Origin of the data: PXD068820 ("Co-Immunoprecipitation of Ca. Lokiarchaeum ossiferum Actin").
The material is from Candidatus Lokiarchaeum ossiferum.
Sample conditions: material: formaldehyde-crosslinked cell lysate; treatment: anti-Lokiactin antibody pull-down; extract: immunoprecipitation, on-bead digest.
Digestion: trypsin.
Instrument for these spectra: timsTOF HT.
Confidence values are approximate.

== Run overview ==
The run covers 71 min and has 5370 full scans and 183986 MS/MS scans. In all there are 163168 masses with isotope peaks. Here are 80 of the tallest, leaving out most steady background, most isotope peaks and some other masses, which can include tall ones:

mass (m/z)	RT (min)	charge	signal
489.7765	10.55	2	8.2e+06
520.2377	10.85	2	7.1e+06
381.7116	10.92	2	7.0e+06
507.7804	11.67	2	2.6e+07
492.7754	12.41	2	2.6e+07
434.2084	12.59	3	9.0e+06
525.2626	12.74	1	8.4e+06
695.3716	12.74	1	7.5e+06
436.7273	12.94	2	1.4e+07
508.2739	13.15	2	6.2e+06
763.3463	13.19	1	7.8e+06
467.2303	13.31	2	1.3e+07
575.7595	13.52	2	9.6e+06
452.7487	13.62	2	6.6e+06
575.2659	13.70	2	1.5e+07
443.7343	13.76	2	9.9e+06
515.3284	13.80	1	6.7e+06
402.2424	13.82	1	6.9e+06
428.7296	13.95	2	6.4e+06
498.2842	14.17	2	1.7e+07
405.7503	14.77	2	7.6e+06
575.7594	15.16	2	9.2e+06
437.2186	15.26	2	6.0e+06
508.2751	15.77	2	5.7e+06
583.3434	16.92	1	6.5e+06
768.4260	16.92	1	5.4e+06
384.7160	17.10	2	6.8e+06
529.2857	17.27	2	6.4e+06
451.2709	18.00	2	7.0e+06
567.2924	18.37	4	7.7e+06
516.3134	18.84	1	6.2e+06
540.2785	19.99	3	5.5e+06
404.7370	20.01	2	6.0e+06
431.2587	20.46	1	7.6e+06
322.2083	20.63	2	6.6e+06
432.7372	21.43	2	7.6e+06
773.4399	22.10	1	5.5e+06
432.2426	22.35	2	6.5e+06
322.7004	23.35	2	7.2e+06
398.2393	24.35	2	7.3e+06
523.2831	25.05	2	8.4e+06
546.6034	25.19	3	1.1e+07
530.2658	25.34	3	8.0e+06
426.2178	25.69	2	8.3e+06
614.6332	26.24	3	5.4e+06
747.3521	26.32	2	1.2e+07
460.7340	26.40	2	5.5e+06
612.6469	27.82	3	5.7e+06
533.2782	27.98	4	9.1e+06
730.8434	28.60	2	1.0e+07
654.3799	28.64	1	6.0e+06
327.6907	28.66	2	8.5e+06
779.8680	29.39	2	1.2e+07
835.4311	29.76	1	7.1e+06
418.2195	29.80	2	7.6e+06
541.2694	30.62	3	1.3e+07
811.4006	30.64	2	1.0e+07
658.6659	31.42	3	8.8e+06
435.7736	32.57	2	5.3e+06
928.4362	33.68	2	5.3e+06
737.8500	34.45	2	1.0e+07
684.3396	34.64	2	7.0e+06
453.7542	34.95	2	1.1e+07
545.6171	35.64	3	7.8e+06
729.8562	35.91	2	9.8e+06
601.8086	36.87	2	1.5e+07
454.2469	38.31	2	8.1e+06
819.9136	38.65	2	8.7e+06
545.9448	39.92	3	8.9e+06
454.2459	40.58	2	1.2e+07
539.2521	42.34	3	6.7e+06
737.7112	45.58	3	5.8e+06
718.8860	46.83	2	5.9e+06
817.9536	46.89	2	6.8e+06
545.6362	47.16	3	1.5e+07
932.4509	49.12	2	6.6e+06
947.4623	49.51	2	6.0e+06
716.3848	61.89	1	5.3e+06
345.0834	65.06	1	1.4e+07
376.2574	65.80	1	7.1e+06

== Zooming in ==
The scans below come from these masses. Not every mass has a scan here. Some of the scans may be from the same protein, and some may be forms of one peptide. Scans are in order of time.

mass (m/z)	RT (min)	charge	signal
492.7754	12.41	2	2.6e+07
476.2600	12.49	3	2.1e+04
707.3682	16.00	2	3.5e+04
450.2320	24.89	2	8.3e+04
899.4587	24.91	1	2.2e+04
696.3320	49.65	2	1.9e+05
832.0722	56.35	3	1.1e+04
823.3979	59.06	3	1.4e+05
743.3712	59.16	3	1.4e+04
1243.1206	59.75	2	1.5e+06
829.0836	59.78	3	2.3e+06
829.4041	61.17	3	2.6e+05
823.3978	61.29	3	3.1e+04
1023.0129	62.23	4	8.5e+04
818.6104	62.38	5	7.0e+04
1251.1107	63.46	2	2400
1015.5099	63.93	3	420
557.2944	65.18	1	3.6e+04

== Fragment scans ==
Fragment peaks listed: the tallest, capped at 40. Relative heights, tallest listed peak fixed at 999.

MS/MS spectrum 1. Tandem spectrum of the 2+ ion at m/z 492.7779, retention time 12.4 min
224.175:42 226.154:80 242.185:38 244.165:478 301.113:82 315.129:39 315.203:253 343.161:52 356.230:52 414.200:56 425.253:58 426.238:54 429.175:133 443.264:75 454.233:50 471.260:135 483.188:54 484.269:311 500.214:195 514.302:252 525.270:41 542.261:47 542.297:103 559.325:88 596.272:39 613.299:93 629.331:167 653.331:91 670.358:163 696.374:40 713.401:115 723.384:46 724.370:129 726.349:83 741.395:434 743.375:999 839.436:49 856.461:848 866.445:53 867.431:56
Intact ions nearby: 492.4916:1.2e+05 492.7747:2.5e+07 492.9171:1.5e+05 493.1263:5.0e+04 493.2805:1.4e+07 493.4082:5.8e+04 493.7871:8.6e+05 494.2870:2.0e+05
First choice: KLNDAQAPK, probability 99%
Fragment ions: 224.175 b2-H2O; 242.185 b2; 244.165 y2; 315.203 y3; 343.161 LND internal; 356.230 b3; 414.200 LNDA internal; 425.253 y4-H2O; 426.238 y4-NH3; 429.175 NDAQ internal; 443.264 y4; 454.233 b4-NH3; 471.260 b4; 484.269 parent-NH3++; 514.302 y5; 525.270 b5-NH3; 542.297 b5; 629.331 y6; 653.331 b6-NH3; 670.358 b6; 713.401 a7; 723.384 b7-H2O; 724.370 b7-NH3; 726.349 y7-NH3; 741.395 b7; 743.375 y7; 839.436 y8-NH3; 856.461 y8

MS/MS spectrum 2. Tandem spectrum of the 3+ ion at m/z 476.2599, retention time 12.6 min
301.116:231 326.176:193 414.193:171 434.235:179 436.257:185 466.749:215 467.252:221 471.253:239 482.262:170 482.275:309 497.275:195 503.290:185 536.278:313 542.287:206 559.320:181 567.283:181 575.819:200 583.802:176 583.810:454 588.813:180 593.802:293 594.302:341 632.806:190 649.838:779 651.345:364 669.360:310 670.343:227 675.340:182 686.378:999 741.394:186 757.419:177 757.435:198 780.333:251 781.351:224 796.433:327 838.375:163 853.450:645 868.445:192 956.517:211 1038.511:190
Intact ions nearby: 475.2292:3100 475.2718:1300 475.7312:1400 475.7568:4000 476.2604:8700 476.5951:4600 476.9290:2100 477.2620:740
Compared with scan 1, this peptide measures about 442.22 Da heavier. The peaks in common include that scan's b4, b5, b6 and b7. Moved by the same mass: that scan's y2 to 686.378 (y6 here), y3 to 757.419 (y7 here), y5 to 956.517 (y9 here).
First choice: KLNDAQAPK[Methyl]ADNK, probability 55%; KLNDAQAPKAD[Methyl]NK, probability 30%
The doubt is over which residue is modified.
Fragment ions (best match): 301.116 NDA internal; 434.235 y8-H2O++; 471.253 b4; 482.262 b9-NH3++; 536.278 y10++; 542.287 b5; 583.810 b11++; 649.838 y12++; 669.360 y6-NH3; 670.343 b6; 686.378 y6; 741.394 b7; 757.419 y7; 868.445 y8-NH3; 956.517 y9

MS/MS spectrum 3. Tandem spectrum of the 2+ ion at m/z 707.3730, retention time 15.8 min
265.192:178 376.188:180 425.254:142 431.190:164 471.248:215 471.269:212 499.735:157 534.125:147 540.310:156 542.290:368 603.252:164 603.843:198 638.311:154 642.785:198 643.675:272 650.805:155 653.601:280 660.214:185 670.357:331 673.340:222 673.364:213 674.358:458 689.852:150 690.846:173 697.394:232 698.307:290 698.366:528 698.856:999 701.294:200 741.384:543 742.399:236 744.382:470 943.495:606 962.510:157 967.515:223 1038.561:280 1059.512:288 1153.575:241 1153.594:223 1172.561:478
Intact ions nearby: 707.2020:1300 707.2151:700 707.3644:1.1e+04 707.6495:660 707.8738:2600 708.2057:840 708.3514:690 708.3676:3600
First choice: no reliable match

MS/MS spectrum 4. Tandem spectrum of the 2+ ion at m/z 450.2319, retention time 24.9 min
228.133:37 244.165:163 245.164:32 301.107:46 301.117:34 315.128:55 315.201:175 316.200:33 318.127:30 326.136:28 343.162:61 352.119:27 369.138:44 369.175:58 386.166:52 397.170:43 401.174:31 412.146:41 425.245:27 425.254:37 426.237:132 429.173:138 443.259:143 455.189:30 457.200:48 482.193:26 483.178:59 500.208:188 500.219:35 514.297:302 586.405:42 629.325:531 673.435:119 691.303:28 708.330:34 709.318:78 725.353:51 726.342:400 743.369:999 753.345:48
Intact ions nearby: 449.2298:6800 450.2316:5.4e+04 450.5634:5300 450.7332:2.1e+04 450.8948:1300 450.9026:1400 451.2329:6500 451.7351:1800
Relative to scan 1, the neutral mass is about 85.09 Da lighter. The peaks in common include that scan's y2, y3, y4, y5, y6 and y7. Shifted by that mass: scan 1's b4 to 386.166 (b3 here), b5 to 457.200 (b4 here).
First choice: [Carbamyl]-LNDAQAPK, probability 85%
Fragment ions: 244.165 y2; 315.128 DAQ internal; 315.201 y3; 369.138 b3-NH3; 386.166 b3; 426.237 y4-NH3; 429.173 NDAQ internal; 443.259 y4; 457.200 b4; 514.297 y5; 629.325 y6; 725.353 y7-H2O; 726.342 y7-NH3; 743.369 y7; 753.345 b7

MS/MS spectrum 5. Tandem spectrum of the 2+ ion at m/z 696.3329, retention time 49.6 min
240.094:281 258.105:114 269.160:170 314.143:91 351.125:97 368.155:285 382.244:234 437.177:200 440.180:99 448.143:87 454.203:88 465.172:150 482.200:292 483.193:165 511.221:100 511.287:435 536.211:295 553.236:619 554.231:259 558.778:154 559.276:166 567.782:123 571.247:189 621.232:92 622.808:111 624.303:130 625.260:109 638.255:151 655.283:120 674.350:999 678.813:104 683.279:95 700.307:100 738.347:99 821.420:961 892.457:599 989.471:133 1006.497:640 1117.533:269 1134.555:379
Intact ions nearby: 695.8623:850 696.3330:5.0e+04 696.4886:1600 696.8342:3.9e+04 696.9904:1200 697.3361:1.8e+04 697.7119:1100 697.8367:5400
First choice: EQQNAFYEILH, probability 99%
Fragment ions: 258.105 b2; 269.160 y2; 314.143 QNA internal; 368.155 b3-H2O; 382.244 y3; 440.180 FYE internal; 482.200 b4-H2O; 511.221 AFYE internal; 511.287 y4; 553.236 b5-H2O; 558.778 y9-H2O++; 559.276 y9-H2O++ isotope; 567.782 y9++; 571.247 b5; 622.808 y10-H2O++; 674.350 y5; 700.307 b6-H2O; 821.420 y6; 892.457 y7; 989.471 y8-NH3; 1006.497 y8; 1117.533 y9-NH3; 1134.555 y9

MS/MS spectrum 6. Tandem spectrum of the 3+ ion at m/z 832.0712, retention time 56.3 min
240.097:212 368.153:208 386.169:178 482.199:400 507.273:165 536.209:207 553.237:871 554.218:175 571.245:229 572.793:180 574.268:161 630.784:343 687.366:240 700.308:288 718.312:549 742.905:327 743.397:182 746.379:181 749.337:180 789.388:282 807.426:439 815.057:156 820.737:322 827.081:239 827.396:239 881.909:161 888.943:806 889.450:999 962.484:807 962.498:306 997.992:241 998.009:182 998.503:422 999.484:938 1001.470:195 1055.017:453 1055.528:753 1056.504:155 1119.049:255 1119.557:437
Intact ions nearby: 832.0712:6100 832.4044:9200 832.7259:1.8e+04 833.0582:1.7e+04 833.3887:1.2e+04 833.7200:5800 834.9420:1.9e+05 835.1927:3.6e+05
First choice: EQQNAFYEILHLPNLTEEQR + a sodium ion in place of a proton (+21.982 Da) (site open), probability 40%
Fragment ions: 240.097 b2-H2O; 368.153 b3-H2O; 386.169 b3; 482.199 b4-H2O; 553.237 b5-H2O; 554.218 b5-NH3; 571.245 b5; 700.308 b6-H2O; 718.312 b6; 742.905 y12++; 807.426 y13++; 888.943 y14++; 889.450 y14++ isotope; 962.484 y15++; 998.009 y16++; 998.503 y16++ isotope; 1055.017 y17++; 1119.049 y18++; 1119.557 y18++ isotope

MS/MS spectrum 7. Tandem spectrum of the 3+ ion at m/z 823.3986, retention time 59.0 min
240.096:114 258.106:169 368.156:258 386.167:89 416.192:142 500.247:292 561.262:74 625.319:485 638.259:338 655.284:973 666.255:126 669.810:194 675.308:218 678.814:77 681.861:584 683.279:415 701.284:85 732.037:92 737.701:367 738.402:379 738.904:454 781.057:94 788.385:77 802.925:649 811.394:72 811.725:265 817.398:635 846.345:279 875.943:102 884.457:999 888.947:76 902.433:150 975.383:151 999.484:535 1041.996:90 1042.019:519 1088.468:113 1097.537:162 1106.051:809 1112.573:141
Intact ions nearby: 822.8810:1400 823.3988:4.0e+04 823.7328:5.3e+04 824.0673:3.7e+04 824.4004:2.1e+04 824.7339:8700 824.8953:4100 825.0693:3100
First choice: EQQN[Ammonia-loss]AFYEILHLPNLNEEQR, probability 70%
Fragment ions: 240.096 b2-H2O; 258.106 b2; 368.156 b3-H2O; 386.167 b3; 500.247 y8++; 561.262 y4; 625.319 y10++; 669.810 b11-H2O++; 675.308 y5; 678.814 b11++; 681.861 y11++; 683.279 b6-H2O; 701.284 b6; 737.701 y18+++; 738.402 y12++; 738.904 y12++ isotope; 788.385 y6; 802.925 y13++; 817.398 parent-H2O+++; 846.345 b7-H2O; 875.943 y14-NH3++; 884.457 y14++; 902.433 y7; 975.383 b8-H2O; 999.484 y8; 1042.019 y17++; 1088.468 b9-H2O; 1097.537 y18-NH3++; 1106.051 y18++; 1112.573 y9

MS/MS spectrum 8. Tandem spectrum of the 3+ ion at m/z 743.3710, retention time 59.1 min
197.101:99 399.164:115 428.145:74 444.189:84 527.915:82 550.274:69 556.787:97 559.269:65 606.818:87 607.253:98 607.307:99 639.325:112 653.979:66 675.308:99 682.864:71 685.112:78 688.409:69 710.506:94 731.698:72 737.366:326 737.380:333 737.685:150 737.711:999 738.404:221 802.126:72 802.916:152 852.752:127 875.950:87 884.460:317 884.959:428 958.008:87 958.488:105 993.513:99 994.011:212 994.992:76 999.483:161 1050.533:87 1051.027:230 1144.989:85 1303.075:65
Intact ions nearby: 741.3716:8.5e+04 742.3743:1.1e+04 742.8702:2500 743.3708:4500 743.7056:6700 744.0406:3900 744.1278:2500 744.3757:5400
First choice: QNAFYEILHLPNLNEEQR, probability 99%
Fragment ions: 444.189 b4-NH3; 550.274 b9-NH3++; 556.787 y9++; 606.818 b10-NH3++; 607.253 b5-NH3; 675.308 y5; 737.366 parent-H2O+++; 737.711 parent-NH3+++; 738.404 y12++; 802.916 y13++; 875.950 y14-NH3++; 884.460 y14++; 884.959 y14++ isotope; 958.008 y15++; 993.513 y16++; 994.011 y16++ isotope; 999.483 y8; 1050.533 y17++

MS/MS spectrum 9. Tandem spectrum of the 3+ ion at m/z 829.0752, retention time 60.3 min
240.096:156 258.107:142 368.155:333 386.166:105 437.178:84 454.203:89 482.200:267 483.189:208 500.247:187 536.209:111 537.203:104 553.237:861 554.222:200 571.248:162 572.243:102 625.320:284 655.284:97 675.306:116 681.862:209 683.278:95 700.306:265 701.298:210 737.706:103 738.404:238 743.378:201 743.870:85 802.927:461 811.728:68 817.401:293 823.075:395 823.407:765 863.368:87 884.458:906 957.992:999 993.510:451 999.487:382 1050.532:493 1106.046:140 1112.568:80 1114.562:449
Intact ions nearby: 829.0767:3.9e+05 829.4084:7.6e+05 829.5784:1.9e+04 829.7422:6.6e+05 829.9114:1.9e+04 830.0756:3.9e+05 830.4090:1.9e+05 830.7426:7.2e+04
Compared with scan 8, the neutral mass is about 257.11 Da heavier. The peaks in common include scan 8's y5, y8, y12++, y13++, y14++, y15++, y16++ and y17++.
First choice: EQQNAFYEILHLPNLNEEQR, probability 99%
Fragment ions: 240.096 b2-H2O; 258.107 b2; 368.155 b3-H2O; 386.166 b3; 482.200 b4-H2O; 483.189 b4-NH3; 500.247 y8++; 553.237 b5-H2O; 554.222 b5-NH3; 571.248 b5; 625.320 y10++; 675.306 y5; 681.862 y11++; 700.306 b6-H2O; 738.404 y12++; 743.378 y18+++; 743.870 b12++; 802.927 y13++; 823.075 parent-H2O+++; 823.407 parent-NH3+++; 863.368 b7-H2O; 884.458 y14++; 957.992 y15++; 993.510 y16++; 999.487 y8; 1050.532 y17++; 1106.046 y18-NH3++; 1112.568 y9; 1114.562 y18++

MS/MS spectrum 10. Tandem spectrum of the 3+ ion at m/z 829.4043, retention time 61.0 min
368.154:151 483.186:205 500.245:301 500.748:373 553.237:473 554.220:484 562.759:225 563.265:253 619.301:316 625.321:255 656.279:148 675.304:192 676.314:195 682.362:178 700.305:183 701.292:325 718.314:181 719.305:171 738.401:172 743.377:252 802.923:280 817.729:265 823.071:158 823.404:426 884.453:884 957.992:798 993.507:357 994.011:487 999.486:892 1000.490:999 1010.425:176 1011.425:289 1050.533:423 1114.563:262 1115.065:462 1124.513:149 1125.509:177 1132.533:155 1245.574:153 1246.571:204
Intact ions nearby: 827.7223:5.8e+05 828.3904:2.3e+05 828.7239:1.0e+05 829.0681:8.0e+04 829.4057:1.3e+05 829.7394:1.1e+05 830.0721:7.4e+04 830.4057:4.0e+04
First choice: EQQNAFYEILHLPNLNEEQR at M+1, probability 90%
Fragment ions: 368.154 b3-H2O; 483.186 b4-NH3; 500.245 y8++; 500.748 y8++ isotope; 553.237 b5-H2O; 554.220 b5-NH3; 625.321 y10++; 675.304 y5; 676.314 y5 isotope; 700.305 b6-H2O; 701.292 b6-NH3; 718.314 b6; 738.401 y12++; 743.377 y18+++; 802.923 y13++; 823.071 parent-H2O+++; 823.404 parent-NH3+++; 884.453 y14++; 957.992 y15++; 993.507 y16++; 994.011 y16++ isotope; 999.486 y8; 1000.490 y8 isotope; 1010.425 b8; 1011.425 b8 isotope; 1050.533 y17++; 1114.563 y18++; 1115.065 y18++ isotope

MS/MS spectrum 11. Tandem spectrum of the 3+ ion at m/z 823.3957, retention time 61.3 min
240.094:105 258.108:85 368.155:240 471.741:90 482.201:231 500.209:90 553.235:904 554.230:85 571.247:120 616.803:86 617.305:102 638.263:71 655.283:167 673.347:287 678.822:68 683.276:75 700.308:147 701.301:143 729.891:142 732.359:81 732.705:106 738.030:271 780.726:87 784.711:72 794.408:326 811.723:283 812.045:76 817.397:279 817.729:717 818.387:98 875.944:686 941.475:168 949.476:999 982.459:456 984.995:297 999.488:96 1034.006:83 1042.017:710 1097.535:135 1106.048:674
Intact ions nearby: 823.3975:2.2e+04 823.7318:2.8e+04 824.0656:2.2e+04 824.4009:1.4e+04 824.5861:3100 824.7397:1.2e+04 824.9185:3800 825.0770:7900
First choice: no reliable match

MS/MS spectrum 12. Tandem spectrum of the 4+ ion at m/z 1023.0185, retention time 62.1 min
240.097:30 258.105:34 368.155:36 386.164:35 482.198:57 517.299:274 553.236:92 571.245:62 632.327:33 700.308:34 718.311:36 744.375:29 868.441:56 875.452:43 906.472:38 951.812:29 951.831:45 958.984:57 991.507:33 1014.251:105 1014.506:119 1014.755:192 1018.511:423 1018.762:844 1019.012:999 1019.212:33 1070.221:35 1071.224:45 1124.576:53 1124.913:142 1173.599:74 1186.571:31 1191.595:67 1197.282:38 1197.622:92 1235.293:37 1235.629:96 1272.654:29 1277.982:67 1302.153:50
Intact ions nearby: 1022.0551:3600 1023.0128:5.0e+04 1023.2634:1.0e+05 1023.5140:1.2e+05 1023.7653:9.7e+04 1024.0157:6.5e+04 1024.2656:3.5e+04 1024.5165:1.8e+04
First choice: EQQNAFYEILHLPNLTEEQRN[Deamidated]GFIQSLKDDPSVSK, probability 50%; EQQNAFYEILHLPNLTEEQRNGFIQSLKDDPSVSK at M+1, probability 20%; EQQNAFYEILHLPN[Deamidated]LTEEQRNGFIQSLKDDPSVSK, probability 10%
Fragment ions (best match): 240.097 b2-H2O; 258.105 b2; 368.155 b3-H2O; 386.164 b3; 482.198 b4-H2O; 517.299 y5; 553.236 b5-H2O; 571.245 b5; 632.327 y6; 700.308 b6-H2O; 718.311 b6; 868.441 y23+++; 875.452 y8; 951.812 y25+++; 1018.511 parent-H2O++++; 1018.762 parent-NH3++++; 1019.012 parent-NH3++++ isotope; 1070.221 y28+++; 1124.576 y29+++; 1124.913 y29+++ isotope; 1173.599 y30+++; 1191.595 b30+++; 1197.282 y31+++; 1197.622 y31+++ isotope; 1235.293 y32+++; 1235.629 y32+++ isotope; 1277.982 y33+++; 1302.153 y23++

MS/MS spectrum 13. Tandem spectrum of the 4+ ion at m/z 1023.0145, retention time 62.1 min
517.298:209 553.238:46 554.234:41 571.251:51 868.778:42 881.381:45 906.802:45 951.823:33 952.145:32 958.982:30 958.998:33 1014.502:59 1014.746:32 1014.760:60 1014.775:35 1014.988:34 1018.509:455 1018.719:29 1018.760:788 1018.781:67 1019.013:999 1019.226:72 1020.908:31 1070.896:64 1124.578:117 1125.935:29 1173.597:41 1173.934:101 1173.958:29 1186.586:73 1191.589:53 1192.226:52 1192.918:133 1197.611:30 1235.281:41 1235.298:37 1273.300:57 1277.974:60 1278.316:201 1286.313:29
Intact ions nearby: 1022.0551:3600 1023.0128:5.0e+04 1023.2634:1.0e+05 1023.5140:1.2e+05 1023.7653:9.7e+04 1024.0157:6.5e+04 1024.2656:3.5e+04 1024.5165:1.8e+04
First choice: EQQNAFYEILHLPNLTEEQRN[Deamidated]GFIQSLKDDPSVSK, probability 25%; EQQNAFYEILHLPNLTEEQRNGFIQSLKDDPSVSK at M+1, probability 15%
A deamidated peptide is hard to tell from a heavier isotope of the unmodified one.
Fragment ions (best match): 517.298 y5; 553.238 b5-H2O; 571.251 b5; 881.381 b7; 951.823 y25+++; 1018.509 parent-H2O++++; 1018.760 parent-NH3++++; 1019.013 parent-NH3++++ isotope; 1124.578 y29+++; 1173.597 y30+++; 1173.934 y30+++ isotope; 1186.586 y11-NH3; 1191.589 b30+++; 1235.298 y32+++; 1277.974 y33+++; 1278.316 y33+++ isotope

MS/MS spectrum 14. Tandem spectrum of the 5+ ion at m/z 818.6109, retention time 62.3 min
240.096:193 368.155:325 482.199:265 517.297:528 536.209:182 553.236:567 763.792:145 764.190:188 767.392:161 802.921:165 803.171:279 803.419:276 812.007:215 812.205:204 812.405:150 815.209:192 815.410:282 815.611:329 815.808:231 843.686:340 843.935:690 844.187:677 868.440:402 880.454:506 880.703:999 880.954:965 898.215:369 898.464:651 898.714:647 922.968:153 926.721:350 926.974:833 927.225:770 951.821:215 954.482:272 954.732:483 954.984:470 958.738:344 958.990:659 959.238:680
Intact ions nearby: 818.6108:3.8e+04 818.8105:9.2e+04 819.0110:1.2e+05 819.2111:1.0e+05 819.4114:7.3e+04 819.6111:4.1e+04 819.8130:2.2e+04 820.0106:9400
First choice: EQQNAFYEILHLPNLTEEQRN[Deamidated]GFIQSLKDDPSVSK, probability 35%; EQQNAFYEILHLPNLTEEQRNGFIQSLKDDPSVSK at M+1, probability 10%; EQQNAFYEILHLPN[Deamidated]LTEEQRNGFIQSLKDDPSVSK, probability 5%
Fragment ions (best match): 240.096 b2-H2O; 368.155 b3-H2O; 482.199 b4-H2O; 517.297 y5; 553.236 b5-H2O; 815.209 parent-NH3^5; 815.410 parent-NH3^5 isotope; 815.611 parent-NH3^5 2nd isotope; 815.808 parent-NH3^5 3rd isotope; 868.440 y23+++; 951.821 y25+++

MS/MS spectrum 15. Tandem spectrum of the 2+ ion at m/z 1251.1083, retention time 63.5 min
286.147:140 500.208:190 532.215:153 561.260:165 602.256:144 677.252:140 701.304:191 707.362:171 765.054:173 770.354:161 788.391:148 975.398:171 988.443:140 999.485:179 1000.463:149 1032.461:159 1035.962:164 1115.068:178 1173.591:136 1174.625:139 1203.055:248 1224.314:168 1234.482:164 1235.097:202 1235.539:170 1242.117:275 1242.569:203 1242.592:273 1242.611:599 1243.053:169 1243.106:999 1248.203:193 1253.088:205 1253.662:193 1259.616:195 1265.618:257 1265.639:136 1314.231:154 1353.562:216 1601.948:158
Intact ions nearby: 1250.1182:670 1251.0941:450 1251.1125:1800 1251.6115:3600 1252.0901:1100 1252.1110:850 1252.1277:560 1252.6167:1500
First choice: EQQNAFYEILH[Oxidation]LPNLNEEQR, probability 35%
Fragment ions: 286.147 y2-NH3; 500.208 b4; 561.260 y4; 788.391 y6; 999.485 y8; 1242.592 parent-NH3++; 1265.618 y10

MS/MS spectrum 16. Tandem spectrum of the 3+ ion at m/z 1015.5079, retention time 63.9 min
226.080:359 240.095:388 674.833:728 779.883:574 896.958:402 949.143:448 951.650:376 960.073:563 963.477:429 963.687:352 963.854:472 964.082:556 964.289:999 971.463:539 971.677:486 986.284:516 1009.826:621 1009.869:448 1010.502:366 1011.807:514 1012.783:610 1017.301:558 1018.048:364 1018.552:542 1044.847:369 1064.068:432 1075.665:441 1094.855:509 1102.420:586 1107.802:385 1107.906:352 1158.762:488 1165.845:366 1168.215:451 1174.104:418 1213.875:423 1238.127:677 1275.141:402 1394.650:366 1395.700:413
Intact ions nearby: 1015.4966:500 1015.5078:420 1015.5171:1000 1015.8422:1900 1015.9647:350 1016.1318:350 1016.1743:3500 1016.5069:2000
First choice: EQQNAFYEILHLPNLNEEQRNGFIQ, probability 50%
Fragment ions: 240.095 b2-H2O; 779.883 y13++; 896.958 b15-H2O++; 1009.826 parent-NH3+++; 1018.048 y17++; 1018.552 y17++ isotope

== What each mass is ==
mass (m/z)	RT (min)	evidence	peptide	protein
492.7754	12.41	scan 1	KLNDAQAPK	spa of Staphylococcus aureus, a contaminant
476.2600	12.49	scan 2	KLNDAQAPK[Methyl]ADNK (site uncertain)	spa of Staphylococcus aureus, a contaminant
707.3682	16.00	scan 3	no label	-
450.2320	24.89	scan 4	[Carbamyl]-LNDAQAPK	spa of Staphylococcus aureus, a contaminant
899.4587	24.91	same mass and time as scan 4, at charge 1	[Carbamyl]-LNDAQAPK	spa of Staphylococcus aureus, a contaminant
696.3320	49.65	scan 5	EQQNAFYEILH	spa of Staphylococcus aureus, a contaminant
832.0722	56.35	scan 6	EQQNAFYEILHLPNLTEEQR and a sodium ion in place of a proton (+21.982 Da), position not fixed by the fragments (only a guess)	spa of Staphylococcus aureus, a contaminant, if the peptide is right
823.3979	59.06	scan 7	EQQN[Ammonia-loss]AFYEILHLPNLNEEQR (uncertain)	spa of Staphylococcus aureus, a contaminant, if the peptide is right
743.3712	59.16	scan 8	QNAFYEILHLPNLNEEQR	spa of Staphylococcus aureus, a contaminant
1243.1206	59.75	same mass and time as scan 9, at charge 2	EQQNAFYEILHLPNLNEEQR	spa of Staphylococcus aureus, a contaminant
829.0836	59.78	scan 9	EQQNAFYEILHLPNLNEEQR	spa of Staphylococcus aureus, a contaminant
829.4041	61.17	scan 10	EQQNAFYEILHLPNLNEEQR at M+1	spa of Staphylococcus aureus, a contaminant
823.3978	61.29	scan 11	no label	-
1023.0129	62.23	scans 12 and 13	EQQNAFYEILHLPNLTEEQRN[Deamidated]GFIQSLKDDPSVSK (uncertain)	spa of Staphylococcus aureus, a contaminant, if the peptide is right
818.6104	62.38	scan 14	EQQNAFYEILHLPNLTEEQRN[Deamidated]GFIQSLKDDPSVSK (only a guess)	spa of Staphylococcus aureus, a contaminant, if the peptide is right
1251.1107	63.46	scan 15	EQQNAFYEILH[Oxidation]LPNLNEEQR (only a guess)	spa of Staphylococcus aureus, a contaminant, if the peptide is right
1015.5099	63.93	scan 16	EQQNAFYEILHLPNLNEEQRNGFIQ (only a guess)	spa of Staphylococcus aureus, a contaminant, if the peptide is right
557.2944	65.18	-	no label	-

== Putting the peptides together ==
- Scans 1, 2, 4, 5, 8, 9 and 10: 6 peptides of Immunoglobulin G-binding protein A (spa, P38507, Staphylococcus aureus), a common contaminant. These scans cover residues 219-238 and 261-273 of its 508 residues. Scans 6, 7, 12, 13, 14, 15 and 16 may belong here too.